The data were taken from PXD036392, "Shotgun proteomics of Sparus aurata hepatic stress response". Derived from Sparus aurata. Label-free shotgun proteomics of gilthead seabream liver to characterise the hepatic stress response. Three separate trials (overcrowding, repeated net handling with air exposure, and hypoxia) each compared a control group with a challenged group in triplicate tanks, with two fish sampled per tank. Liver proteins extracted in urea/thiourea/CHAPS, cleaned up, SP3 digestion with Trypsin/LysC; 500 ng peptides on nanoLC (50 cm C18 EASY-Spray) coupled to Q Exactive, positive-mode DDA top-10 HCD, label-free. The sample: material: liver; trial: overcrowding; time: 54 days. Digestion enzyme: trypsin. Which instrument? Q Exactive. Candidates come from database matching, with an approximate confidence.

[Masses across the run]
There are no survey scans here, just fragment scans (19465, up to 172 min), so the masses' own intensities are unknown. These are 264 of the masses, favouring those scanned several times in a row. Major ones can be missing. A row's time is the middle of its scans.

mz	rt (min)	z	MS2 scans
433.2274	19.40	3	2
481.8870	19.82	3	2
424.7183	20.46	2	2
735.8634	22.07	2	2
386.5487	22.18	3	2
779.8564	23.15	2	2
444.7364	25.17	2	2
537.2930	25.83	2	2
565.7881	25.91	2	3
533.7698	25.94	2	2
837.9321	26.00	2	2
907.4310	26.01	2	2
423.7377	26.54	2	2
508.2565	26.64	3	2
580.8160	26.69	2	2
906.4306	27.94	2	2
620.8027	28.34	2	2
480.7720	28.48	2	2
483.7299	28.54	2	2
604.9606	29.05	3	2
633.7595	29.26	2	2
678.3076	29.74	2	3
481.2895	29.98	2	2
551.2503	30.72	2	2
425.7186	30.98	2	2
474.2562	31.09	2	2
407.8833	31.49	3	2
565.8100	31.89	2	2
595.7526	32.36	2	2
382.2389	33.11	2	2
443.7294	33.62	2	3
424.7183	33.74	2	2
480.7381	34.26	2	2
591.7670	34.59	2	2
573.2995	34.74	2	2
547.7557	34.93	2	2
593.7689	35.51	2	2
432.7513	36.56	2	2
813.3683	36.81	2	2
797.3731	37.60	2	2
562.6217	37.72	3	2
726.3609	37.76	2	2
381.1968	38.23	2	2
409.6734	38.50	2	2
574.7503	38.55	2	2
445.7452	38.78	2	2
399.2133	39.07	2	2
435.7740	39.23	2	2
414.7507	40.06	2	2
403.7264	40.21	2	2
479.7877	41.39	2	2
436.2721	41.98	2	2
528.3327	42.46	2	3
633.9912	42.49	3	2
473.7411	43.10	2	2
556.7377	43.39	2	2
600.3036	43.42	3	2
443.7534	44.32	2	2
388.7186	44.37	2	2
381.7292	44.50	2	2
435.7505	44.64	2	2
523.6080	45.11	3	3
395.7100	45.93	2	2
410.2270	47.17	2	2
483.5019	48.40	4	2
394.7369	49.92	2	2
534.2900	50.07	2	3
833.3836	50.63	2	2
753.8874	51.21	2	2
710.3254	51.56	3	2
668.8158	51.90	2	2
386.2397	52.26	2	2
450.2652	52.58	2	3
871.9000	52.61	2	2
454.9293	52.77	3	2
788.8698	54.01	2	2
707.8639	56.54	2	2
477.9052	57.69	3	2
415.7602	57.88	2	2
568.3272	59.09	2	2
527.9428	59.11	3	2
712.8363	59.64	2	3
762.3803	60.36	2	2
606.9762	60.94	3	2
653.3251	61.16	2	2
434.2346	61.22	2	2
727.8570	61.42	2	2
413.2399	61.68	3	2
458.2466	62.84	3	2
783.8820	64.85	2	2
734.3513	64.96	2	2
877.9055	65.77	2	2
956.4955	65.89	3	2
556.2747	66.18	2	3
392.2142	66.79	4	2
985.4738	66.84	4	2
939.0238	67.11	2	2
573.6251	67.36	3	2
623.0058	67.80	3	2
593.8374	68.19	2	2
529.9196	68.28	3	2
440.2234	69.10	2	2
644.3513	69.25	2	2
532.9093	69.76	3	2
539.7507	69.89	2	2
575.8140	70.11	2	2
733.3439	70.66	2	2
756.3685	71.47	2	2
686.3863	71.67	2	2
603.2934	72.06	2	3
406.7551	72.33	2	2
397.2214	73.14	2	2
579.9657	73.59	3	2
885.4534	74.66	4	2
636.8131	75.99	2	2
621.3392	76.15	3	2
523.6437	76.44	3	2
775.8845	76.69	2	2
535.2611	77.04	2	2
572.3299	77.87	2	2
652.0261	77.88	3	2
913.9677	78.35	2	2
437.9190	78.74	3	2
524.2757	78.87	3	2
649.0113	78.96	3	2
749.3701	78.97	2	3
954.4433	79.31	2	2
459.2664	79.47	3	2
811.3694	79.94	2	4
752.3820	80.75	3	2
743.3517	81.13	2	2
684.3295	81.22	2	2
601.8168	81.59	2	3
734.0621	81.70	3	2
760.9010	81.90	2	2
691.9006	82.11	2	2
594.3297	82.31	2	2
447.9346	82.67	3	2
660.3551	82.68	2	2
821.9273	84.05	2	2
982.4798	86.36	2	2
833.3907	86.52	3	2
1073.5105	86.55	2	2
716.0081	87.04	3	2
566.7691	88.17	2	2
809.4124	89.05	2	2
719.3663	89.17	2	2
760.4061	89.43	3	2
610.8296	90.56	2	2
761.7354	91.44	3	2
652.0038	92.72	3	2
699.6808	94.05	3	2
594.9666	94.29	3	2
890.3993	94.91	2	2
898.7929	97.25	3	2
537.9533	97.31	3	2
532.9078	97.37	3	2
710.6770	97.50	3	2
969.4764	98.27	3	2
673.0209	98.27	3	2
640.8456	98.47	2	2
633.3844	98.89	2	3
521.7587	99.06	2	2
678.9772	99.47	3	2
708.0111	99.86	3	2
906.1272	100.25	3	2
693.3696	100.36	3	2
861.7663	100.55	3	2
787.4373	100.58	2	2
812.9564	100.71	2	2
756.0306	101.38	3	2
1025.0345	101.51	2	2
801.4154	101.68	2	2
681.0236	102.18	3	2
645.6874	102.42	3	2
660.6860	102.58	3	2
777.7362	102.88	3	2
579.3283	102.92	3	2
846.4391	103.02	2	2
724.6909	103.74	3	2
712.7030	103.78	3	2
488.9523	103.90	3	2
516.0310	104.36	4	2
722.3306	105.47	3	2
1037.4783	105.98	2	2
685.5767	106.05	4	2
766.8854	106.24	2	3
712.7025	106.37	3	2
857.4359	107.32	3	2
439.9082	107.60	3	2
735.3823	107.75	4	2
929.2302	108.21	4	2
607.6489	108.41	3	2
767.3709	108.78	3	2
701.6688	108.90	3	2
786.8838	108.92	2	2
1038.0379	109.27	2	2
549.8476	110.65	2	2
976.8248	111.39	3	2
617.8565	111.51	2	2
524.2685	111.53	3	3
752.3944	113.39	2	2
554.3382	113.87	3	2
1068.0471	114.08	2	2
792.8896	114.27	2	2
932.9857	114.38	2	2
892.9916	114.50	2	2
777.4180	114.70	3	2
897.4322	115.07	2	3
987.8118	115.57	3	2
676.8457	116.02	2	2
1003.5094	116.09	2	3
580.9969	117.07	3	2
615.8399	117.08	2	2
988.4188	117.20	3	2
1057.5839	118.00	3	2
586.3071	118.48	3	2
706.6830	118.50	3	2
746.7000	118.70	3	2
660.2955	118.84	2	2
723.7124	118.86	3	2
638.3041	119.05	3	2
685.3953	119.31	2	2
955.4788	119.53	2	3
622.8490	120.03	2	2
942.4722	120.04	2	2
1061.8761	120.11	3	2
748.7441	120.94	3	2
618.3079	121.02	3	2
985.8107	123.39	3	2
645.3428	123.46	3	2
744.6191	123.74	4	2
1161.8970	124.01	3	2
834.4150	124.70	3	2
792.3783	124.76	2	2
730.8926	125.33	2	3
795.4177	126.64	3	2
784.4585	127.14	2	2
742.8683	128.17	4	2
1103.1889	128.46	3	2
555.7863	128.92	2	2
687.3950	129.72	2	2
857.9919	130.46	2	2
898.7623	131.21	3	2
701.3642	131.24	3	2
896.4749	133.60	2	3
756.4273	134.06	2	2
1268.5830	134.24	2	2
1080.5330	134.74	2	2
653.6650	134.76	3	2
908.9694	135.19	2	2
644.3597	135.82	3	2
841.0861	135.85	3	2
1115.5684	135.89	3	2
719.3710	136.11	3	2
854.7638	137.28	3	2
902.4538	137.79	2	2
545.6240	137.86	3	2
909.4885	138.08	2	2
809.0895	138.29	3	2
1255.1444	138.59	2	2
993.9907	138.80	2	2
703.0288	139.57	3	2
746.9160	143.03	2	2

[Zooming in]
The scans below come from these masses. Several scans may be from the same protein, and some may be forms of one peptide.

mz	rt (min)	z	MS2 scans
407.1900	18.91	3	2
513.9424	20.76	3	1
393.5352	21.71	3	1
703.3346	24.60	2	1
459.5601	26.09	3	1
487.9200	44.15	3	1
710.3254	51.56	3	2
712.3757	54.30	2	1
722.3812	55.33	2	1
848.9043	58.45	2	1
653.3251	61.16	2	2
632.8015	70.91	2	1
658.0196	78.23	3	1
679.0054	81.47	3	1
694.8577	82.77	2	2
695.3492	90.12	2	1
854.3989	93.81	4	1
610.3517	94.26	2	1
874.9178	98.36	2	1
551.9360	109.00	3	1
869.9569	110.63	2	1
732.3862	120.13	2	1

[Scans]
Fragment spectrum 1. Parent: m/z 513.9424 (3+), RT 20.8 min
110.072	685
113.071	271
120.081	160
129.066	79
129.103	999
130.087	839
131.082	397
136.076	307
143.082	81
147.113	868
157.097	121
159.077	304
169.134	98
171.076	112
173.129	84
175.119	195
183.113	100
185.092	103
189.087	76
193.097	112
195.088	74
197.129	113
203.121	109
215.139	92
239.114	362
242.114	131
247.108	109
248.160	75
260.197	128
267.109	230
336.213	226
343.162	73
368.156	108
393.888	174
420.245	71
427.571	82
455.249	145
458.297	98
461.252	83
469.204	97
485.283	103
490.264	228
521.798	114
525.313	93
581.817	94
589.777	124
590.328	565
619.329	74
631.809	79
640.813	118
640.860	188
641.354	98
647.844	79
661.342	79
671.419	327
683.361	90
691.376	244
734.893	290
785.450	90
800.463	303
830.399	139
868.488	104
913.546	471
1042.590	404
Sequence: ASTTHELEGRPTIK
Confidence in the match: 99%
From: Vitellogenin domain-containing protein (pum2, A0A671W5P2)
Peaks accounted for:
- Imm-H, 110.072
- y1-H2O, 129.103
- y1-NH3, 130.087
- a2, 131.082
- y1, 147.113
- b2, 159.077
- ST-H2O internal, 171.076
- ST internal, 189.087
- TI-H2O internal, 197.129
- TI internal, 215.139
- TH internal, 239.114
- b3-H2O, 242.114
- y2, 260.197
- HE internal, 267.109
- y6^2+, 336.213
- b4-H2O, 343.162
- THE internal, 368.156
- y11^3+, 427.571
- y4, 458.297
- y12^3+, 461.252
- TTHE internal, 469.204
- y13^3+, 490.264
- y9^2+, 521.798
- y10-NH3^2+, 581.817
- y10^2+, 590.328
- b12-H2O^2+, 631.809
- b12^2+, 640.813
- y6, 671.419
- y12^2+, 691.376
- y13^2+, 734.893
- y7, 800.463
- y8, 913.546
- y9, 1042.590

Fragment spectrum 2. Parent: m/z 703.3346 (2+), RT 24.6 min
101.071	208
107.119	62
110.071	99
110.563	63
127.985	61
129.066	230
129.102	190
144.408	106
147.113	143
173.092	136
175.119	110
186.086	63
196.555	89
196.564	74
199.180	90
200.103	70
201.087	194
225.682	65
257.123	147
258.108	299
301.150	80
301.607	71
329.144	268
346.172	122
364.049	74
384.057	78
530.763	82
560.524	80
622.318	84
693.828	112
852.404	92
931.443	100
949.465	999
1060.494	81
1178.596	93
Sequence: AEGAQPTEATATMK
Confidence in the match: 99%
From: Vitellogenin domain-containing protein (pum2, A0A671W5P2)
Peaks accounted for:
- Imm-Q, 101.071
- GA internal, 129.066
- y1-H2O, 129.102
- y1, 147.113
- a2, 173.092
- AQ internal, 200.103
- b2, 201.087
- GAQ internal, 257.123
- b3, 258.108
- a4, 301.150
- b4, 329.144
- y6, 622.318
- y8, 852.404
- y9, 949.465
- y10-NH3, 1060.494

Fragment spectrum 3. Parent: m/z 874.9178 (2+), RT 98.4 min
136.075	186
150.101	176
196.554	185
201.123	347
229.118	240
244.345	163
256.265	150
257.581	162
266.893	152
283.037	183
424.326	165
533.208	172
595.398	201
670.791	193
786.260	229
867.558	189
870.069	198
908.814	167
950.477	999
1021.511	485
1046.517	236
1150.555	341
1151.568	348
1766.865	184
Sequence: DLQNQEAPEAMAYLR
Confidence in the match: 90%
From: Vitellogenin domain-containing protein (pum2, A0A671W5P2)
Peaks accounted for:
- Imm-Y, 136.075
- a2, 201.123
- b2, 229.118
- y8, 950.477
- y9, 1021.511
- y10, 1150.555
- y10 M+1, 1151.568

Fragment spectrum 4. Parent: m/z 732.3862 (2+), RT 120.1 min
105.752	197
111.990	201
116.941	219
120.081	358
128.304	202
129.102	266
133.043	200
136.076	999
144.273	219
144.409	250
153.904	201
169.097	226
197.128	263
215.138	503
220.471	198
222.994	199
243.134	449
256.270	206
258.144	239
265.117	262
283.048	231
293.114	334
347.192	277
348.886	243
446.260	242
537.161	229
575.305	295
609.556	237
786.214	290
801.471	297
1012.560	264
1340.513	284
Sequence: ELYEQLIEVAEK
Confidence in the match: 90%
From: Protein sel-1 homolog 1 (SEL1L, A0A671YDA7)
Peaks accounted for:
- y1-H2O, 129.102
- Imm-Y, 136.076
- a2, 215.138
- b2, 243.134
- y2-H2O, 258.144
- y3, 347.192
- y4, 446.260
- y5, 575.305
- y7, 801.471

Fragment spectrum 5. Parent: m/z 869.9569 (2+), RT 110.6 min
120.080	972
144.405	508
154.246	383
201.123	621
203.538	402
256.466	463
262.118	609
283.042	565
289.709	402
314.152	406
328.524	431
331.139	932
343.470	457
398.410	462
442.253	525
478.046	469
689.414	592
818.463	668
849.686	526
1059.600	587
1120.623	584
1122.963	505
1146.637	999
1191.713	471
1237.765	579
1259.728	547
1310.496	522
Sequence: FNSMLSLQEQSLTLK
Confidence in the match: 90%
From: Vitellogenin domain-containing protein (pum2, A0A671W5P2)
Peaks accounted for:
- Imm-F, 120.080
- b2, 262.118
- b3-H2O, 331.139
- y6, 689.414
- y7, 818.463
- y9, 1059.600
- y10, 1146.637
- y11, 1259.728

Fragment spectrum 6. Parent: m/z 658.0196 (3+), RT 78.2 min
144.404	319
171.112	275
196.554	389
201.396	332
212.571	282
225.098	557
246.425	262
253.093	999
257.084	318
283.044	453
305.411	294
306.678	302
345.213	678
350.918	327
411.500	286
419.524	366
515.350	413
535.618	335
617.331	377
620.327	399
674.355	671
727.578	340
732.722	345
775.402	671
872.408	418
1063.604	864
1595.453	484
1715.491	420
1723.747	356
Sequence: LVANQVASDVSLTGGSAVQR
Confidence in the match: 60%
From: Protein sel-1 homolog 1 (SEL1L, A0A671YDA7), if the peptide is right
Peaks accounted for:
- y6, 617.331
- y19^3+, 620.327
- y7, 674.355
- y8, 775.402

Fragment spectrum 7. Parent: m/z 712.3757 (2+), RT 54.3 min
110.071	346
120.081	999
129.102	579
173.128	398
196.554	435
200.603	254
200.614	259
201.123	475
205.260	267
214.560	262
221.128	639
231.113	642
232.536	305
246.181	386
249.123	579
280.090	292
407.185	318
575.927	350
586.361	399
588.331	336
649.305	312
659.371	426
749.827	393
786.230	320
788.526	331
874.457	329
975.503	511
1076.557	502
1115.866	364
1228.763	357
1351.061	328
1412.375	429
Sequence: FTVTTSQANVEVK
Confidence in the match: 99%
From: Junctional adhesion molecule A (f11r.1, A0A671YGY1)
Peaks accounted for:
- Imm-F, 120.081
- y1-H2O, 129.102
- TV-CO internal, 173.128
- TV internal, 201.123
- a2, 221.128
- b2-H2O, 231.113
- y2, 246.181
- b2, 249.123
- y5, 588.331
- y6, 659.371
- y8, 874.457
- y9, 975.503
- y10, 1076.557

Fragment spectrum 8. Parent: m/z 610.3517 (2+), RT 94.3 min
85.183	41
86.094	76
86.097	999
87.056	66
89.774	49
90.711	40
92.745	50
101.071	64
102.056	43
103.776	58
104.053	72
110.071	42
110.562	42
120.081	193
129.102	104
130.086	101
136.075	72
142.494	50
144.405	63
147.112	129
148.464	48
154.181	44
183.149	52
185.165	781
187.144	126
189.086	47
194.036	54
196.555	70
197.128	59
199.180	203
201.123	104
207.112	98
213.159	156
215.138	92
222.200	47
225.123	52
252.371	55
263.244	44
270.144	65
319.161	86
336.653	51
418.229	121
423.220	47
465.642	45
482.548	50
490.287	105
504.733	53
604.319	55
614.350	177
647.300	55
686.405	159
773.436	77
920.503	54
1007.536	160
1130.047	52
Sequence: VISFSPVTELK
Confidence in the match: 99%
From: ATP-dependent 6-phosphofructokinase (PFKL, A0A671Z490)
Peaks accounted for:
- Imm-L/I, 86.097
- Imm-E, 102.056
- Imm-F, 120.081
- y1-H2O, 129.102
- y1-NH3, 130.086
- y1, 147.112
- a2, 185.165
- PV internal, 197.128
- IS internal, 201.123
- b2, 213.159
- y4, 490.287
- y6, 686.405
- y7, 773.436
- y8, 920.503
- y9, 1007.536

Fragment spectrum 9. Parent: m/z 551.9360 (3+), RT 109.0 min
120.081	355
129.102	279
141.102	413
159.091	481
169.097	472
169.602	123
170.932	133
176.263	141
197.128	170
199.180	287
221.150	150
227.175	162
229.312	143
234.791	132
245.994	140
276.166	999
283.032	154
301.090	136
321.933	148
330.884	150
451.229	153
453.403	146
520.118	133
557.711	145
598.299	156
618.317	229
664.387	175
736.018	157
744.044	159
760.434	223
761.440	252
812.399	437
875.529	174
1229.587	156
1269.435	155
Sequence: PALMGWWGHNLDTR
Confidence in the match: 70%
From: Kynureninase (KYNU, A0A671YUM8), if the peptide is right
Peaks accounted for:
- a2, 141.102
- Imm-W, 159.091
- b2, 169.097
- y2, 276.166
- y5, 618.317
- y7, 812.399

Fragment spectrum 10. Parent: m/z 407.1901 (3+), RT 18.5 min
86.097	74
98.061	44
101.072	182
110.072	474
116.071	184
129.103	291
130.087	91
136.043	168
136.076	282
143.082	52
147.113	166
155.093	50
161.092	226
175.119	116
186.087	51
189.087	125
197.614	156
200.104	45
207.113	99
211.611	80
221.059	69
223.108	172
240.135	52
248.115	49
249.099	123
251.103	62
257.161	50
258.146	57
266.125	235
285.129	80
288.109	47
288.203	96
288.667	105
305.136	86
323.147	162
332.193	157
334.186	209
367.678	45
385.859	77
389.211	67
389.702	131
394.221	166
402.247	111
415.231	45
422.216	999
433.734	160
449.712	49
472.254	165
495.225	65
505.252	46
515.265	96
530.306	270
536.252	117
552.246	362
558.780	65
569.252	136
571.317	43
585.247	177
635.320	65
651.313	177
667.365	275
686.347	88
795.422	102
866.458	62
Sequence: EKGTDEADQAR
Confidence in the match: 25%
From: E1 ubiquitin-activating enzyme (uba7, A0A671XK77), if the peptide is right
Peaks accounted for:
- Imm-Q, 101.072
- y1, 175.119
- b2-H2O, 240.135
- b2, 258.146
- b5^2+, 266.125
Another precursor seems to contribute: TSYAQHQQVR [z=3] - b2 189.087, y3 402.247, y4 530.306, y5 667.365, y6 795.422, y7 866.458

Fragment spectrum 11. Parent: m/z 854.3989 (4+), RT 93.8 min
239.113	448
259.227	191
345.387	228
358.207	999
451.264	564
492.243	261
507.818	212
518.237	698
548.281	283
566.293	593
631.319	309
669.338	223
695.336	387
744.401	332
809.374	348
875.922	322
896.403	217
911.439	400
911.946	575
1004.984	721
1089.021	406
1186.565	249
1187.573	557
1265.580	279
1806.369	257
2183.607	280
Sequence: HTIVDENSNGN[+0.9840]GPAWASGVNKDDYQLIC[+57.0215]PNK
Confidence in the match: 35%
Other possibilities: HTIVDENSN[+0.9840]GNGPAWASGVNKDDYQLIC[+57.0215]PNK (prob. 25%); HTIVDENSNGNGPAWASGVNKDDYQLIC[+57.0215]PNK picked at isotope +1 (prob. 10%); HTIVDENSNGNGPAWASGVN[+0.9840]KDDYQLIC[+57.0215]PNK (prob. 5%)
From: Serotransferrin (Tf, F2YLA1), if the peptide is right
Peaks accounted for, assuming the first:
- b2, 239.113
- y3, 358.207
- b4, 451.264
- y4, 518.237
- b5-H2O, 548.281
- b5, 566.293
- y5, 631.319
- b6, 695.336
- y6, 744.401
- b7, 809.374
- y15^2+, 875.922
- b8, 896.403
- y16^2+, 911.439
- y16^2+ M+1, 911.946
- y10, 1265.580

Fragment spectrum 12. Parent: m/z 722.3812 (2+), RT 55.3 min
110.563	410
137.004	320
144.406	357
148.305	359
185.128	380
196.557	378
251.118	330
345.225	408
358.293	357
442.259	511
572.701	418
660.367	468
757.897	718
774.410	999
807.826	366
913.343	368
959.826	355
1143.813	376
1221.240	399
Sequence: IAGNSNLNTVDGLR
Confidence in the match: 90%
From: Vitellogenin domain-containing protein (pum2, A0A671W5P2)
Peaks accounted for:
- b2, 185.128
- y3, 345.225
- y6, 660.367
- y7, 774.410

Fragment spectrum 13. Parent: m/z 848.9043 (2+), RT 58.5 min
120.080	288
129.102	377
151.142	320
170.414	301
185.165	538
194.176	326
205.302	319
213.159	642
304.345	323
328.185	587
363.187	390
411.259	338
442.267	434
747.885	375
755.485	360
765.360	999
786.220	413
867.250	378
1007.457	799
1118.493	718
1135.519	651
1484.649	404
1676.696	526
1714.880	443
Sequence: VLDSFQNQSSLDSEK
Confidence in the match: 90%
From: 3-hydroxyisobutyryl-CoA hydrolase (HIBCH, A0A671U7J7)
Peaks accounted for:
- Imm-F, 120.080
- y1-H2O, 129.102
- a2, 185.165
- b2, 213.159
- b3, 328.185
- y3, 363.187
- y7, 765.360
- y9, 1007.457
- y10-NH3, 1118.493
- y10, 1135.519
- y13, 1484.649

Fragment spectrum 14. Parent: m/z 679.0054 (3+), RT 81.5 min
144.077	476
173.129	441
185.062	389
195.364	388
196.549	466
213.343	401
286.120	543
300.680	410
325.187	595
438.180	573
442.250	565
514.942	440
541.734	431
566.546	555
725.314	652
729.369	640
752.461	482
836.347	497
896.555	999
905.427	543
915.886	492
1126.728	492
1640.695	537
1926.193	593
Sequence: TKPNLVVTVDDQGMVC[+57.0215]MK
Confidence in the match: 60%
From: Cellular retinoic acid-binding protein 1 (fabp4a, A0A671U0W9), if the peptide is right
Peaks accounted for:
- y3, 438.180
- y6, 725.314
- b7, 752.461
- y7-NH3, 836.347

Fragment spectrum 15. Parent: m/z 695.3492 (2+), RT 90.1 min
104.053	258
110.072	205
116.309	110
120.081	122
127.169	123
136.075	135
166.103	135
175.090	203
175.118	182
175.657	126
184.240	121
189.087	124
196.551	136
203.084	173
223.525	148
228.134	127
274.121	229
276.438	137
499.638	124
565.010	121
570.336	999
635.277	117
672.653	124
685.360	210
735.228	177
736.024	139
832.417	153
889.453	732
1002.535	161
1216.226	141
Sequence: MAANLGFN[+0.9840]GPLQR
Confidence in the match: 99%
From: Succinate--CoA ligase [GDP-forming] subunit beta, mitochondrial (SUCLG2, A0A671V0Y0)
Peaks accounted for:
- Imm-M, 104.053
- Imm-F, 120.081
- a2, 175.090
- y1, 175.118
- b2, 203.084
- NL internal, 228.134
- b3, 274.121
- y5, 570.336
- y6, 685.360
- y8, 889.453
- y9, 1002.535

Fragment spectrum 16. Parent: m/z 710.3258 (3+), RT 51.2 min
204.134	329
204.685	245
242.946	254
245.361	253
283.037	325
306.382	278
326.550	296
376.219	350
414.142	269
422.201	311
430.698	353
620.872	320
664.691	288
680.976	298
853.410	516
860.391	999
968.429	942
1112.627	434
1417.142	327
Sequence: IM[+15.9949]RGEADAMAVDGGEAYTAGK
Confidence in the match: 90%
From: Serotransferrin (Tf, F2YLA1)
Peaks accounted for:
- y2, 204.134
- y4, 376.219
- b8^2+, 430.698
- y9, 853.410
- b8, 860.391
- y10, 968.429

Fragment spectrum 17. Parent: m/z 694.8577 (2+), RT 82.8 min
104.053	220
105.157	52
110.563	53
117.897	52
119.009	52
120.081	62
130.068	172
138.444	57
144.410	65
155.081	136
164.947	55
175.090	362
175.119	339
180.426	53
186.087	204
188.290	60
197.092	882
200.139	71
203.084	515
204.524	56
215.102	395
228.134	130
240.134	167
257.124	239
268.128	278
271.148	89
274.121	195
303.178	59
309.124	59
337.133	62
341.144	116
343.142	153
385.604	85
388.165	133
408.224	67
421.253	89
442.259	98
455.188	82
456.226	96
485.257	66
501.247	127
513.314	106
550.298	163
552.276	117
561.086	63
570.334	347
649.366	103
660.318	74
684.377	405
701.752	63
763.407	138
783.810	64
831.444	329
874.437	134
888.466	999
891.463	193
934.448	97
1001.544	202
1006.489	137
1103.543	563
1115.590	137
Compared with scan 15, this peptide measures about 0.98 Da lighter. Shared peaks include scan 15's b2, b3, y1 and y5. Moved by the same mass: scan 15's y6 to 684.377, y8 to 888.466, y9 to 1001.544.
Sequence: MAANLGFNGPLQR
Confidence in the match: 99%
From: Succinate--CoA ligase [GDP-forming] subunit beta, mitochondrial (SUCLG2, A0A671V0Y0)
Peaks accounted for:
- Imm-M, 104.053
- Imm-F, 120.081
- GP internal, 155.081
- a2, 175.090
- y1, 175.119
- AN internal, 186.087
- NL-CO internal, 200.139
- b2, 203.084
- NL internal, 228.134
- AAN internal, 257.124
- b3, 274.121
- y2, 303.178
- b4, 388.165
- b5, 501.247
- y4, 513.314
- y5, 570.334
- y6, 684.377
- y7, 831.444
- y8, 888.466
- y9, 1001.544
- y10, 1115.590

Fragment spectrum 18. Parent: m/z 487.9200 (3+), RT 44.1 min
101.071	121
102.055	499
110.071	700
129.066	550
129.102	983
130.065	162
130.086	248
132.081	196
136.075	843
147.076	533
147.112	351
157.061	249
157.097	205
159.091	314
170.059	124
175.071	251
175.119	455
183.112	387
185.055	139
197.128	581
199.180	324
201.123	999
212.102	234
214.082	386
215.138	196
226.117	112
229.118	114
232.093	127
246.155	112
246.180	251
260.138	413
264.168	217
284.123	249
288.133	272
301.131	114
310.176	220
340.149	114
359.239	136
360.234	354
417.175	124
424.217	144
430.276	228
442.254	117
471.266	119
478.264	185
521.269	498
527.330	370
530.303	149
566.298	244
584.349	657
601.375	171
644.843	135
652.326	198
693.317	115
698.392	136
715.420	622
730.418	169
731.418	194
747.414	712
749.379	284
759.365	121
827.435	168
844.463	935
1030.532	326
Sequence: SSGVTWENLQGKR
Confidence in the match: 99%
From: Serotransferrin (Tf, F2YLA1)
Peaks accounted for:
- Imm-Q, 101.071
- Imm-E, 102.055
- a2, 147.076
- b2-H2O, 157.061
- Imm-W, 159.091
- b2, 175.071
- y1, 175.119
- b3-H2O, 214.082
- b3, 232.093
- y3, 360.234
- TWE internal, 417.175
- y4-NH3, 471.266
- y9^2+, 566.298
- y5-NH3, 584.349
- y5, 601.375
- y6-NH3, 698.392
- y6, 715.420
- y7-NH3, 827.435
- y7, 844.463
- y8, 1030.532
Another precursor seems to contribute: EVYGPALAR [z=2] - b2 229.118, y2 246.155, y3 359.239, y4 430.276, y5 527.330, y7 747.414

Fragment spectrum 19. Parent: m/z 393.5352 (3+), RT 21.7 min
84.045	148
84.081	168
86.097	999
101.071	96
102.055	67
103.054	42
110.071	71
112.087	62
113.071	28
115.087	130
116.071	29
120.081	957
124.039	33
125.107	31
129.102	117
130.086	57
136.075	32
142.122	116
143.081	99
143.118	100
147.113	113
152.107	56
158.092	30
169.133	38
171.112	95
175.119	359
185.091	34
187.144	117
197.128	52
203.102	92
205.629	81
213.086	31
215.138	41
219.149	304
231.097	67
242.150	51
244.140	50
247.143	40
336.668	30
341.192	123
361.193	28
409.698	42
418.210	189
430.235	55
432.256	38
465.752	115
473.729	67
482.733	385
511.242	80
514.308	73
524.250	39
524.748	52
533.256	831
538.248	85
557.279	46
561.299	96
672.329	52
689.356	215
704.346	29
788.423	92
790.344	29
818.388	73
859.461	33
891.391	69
Sequence: LTENFRQDR
Confidence in the match: 99%
From: ATP-dependent 6-phosphofructokinase (PFKL, A0A671Z490)
Peaks accounted for:
- Imm-E-H2O, 84.045
- Imm-L/I, 86.097
- Imm-Q, 101.071
- Imm-E, 102.055
- Imm-R-NH3, 112.087
- Imm-F, 120.081
- y1-NH3, 158.092
- y1, 175.119
- a2, 187.144
- b2-H2O, 197.128
- TE-CO internal, 203.102
- TE-H2O internal, 213.086
- b2, 215.138
- TE internal, 231.097
- y5^2+, 361.193
- y6-NH3^2+, 409.698
- y7-H2O^2+, 473.729
- y7^2+, 482.733
- y8-H2O^2+, 524.250
- y8-NH3^2+, 524.748
- y8^2+, 533.256
- y4-NH3, 557.279
- y5-NH3, 704.346
- y6-NH3, 818.388
Another precursor seems to contribute: FVAAVQEREK [z=3] - y1 147.113, b2 247.143, y3 432.256, y4 561.299, y5 689.356, y6 788.423, y7 859.461

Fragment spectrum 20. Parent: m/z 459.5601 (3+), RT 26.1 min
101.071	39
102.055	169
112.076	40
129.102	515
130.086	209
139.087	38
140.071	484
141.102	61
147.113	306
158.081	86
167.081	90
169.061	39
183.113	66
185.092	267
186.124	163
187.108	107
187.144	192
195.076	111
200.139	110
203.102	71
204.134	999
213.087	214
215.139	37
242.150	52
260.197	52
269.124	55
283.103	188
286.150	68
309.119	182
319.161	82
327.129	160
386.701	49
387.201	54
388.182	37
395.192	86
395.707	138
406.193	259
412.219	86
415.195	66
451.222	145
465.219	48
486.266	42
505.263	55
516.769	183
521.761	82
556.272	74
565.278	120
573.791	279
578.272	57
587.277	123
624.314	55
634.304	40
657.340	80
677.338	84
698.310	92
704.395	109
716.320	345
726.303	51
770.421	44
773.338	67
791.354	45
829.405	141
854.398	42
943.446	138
Sequence: ETNIEREVSDGK
Confidence in the match: 99%
From: Cellular retinoic acid-binding protein 1 (fabp4a, A0A671U0W9)
Peaks accounted for:
- a1, 102.055
- y1-H2O, 129.102
- y1-NH3, 130.086
- y1, 147.113
- y2-H2O, 186.124
- y2-NH3, 187.108
- a2, 203.102
- y2, 204.134
- b2-H2O, 213.087
- ER internal, 286.150
- y3, 319.161
- b3-H2O, 327.129
- y7-H2O^2+, 386.701
- y4-H2O, 388.182
- y7^2+, 395.707
- y4, 406.193
- ERE internal, 415.195
- y8-H2O^2+, 451.222
- y5, 505.263
- y9^2+, 516.769
- y10-NH3^2+, 565.278
- y10^2+, 573.791
- b10-H2O^2+, 578.272
- y11^2+, 624.314
- y6, 634.304
- b7-H2O, 854.398

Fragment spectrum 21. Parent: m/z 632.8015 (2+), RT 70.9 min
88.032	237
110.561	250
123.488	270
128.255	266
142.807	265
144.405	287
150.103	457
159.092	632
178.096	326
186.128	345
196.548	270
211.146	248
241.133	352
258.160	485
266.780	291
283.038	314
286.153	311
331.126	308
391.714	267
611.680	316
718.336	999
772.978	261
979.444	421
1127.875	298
Sequence: WVNFPESETR
Confidence in the match: 60%
From: Vitellogenin domain-containing protein (pum2, A0A671W5P2), if the peptide is right
Peaks accounted for:
- Imm-W, 159.092
- a2, 258.160
- b2, 286.153
- y6, 718.336
- y8, 979.444

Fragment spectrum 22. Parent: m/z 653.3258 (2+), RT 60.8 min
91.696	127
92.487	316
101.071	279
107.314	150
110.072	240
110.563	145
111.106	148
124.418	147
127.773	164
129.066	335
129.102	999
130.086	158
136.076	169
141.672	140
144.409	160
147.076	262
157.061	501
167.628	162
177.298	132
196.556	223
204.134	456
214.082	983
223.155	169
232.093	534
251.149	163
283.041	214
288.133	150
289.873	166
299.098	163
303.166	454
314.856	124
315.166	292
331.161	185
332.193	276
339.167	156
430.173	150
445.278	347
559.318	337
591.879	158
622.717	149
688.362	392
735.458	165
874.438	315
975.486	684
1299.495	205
Compared with scan 18, the neutral mass is about 156.10 Da lighter. Recurring here: scan 18's b3. Shifted by that mass: scan 18's y3 to 204.134 (y2 here), y5 to 445.278 (y4 here), y6 to 559.318 (y5 here), y7 to 688.362 (y6 here), y8 to 874.438 (y7 here).
Sequence: SSGVTWENLQGK
Confidence in the match: 99%
From: Serotransferrin (Tf, F2YLA1)
Peaks accounted for:
- Imm-Q, 101.071
- y1-H2O, 129.102
- y1-NH3, 130.086
- a2, 147.076
- b2-H2O, 157.061
- y2, 204.134
- b3-H2O, 214.082
- b3, 232.093
- TW internal, 288.133
- a4, 303.166
- y3-NH3, 315.166
- b4, 331.161
- y3, 332.193
- WEN internal, 430.173
- y4, 445.278
- y5, 559.318
- y6, 688.362
- y7, 874.438
- y8, 975.486

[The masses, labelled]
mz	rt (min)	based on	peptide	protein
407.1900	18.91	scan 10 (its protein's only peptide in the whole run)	EKGTDEADQAR (only a guess)	uba7, if the peptide is right (rests on one peptide)
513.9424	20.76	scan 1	ASTTHELEGRPTIK	pum2
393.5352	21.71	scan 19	LTENFRQDR	PFKL
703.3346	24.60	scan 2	AEGAQPTEATATMK	pum2
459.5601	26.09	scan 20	ETNIEREVSDGK	fabp4a
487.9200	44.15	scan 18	SSGVTWENLQGKR	Serotransferrin (F2YLA1)
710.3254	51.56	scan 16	IM[+15.9949]RGEADAMAVDGGEAYTAGK	Serotransferrin (F2YLA1)
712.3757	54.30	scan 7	FTVTTSQANVEVK	f11r.1
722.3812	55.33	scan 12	IAGNSNLNTVDGLR	pum2
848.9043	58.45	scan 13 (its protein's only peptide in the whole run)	VLDSFQNQSSLDSEK	HIBCH (rests on one peptide)
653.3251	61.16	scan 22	SSGVTWENLQGK	Serotransferrin (F2YLA1)
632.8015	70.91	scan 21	WVNFPESETR (uncertain)	pum2, if the peptide is right
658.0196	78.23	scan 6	LVANQVASDVSLTGGSAVQR (uncertain)	SEL1L, if the peptide is right
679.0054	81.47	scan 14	TKPNLVVTVDDQGMVC[+57.0215]MK (uncertain)	fabp4a, if the peptide is right
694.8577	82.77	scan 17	MAANLGFNGPLQR	SUCLG2
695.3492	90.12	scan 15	MAANLGFN[+0.9840]GPLQR	SUCLG2
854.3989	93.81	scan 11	HTIVDENSNGN[+0.9840]GPAWASGVNKDDYQLIC[+57.0215]PNK (only a guess)	Serotransferrin (F2YLA1), if the peptide is right
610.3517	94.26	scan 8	VISFSPVTELK	PFKL
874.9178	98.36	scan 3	DLQNQEAPEAMAYLR	pum2
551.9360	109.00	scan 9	PALMGWWGHNLDTR (uncertain)	KYNU, if the peptide is right
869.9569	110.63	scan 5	FNSMLSLQEQSLTLK	pum2
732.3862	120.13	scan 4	ELYEQLIEVAEK	SEL1L

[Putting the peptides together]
- Scans 1, 2, 3, 5 and 12: 5 peptides of Vitellogenin domain-containing protein (pum2, A0A671W5P2). These scans cover residues 740-754, 1007-1020, 1778-1791, 1798-1812 and 2597-2610 of its 3065 residues. Scan 21 may belong here too.
- Scans 8 and 19: 2 peptides of ATP-dependent 6-phosphofructokinase (PFKL, A0A671Z490). These scans cover residues 692-700 and 718-728 of its 782 residues.
- Scans 16, 18 and 22: 3 peptides of Serotransferrin (Tf, F2YLA1). These scans cover residues 383-403 and 438-450 of its 691 residues. Scan 11 may belong here too.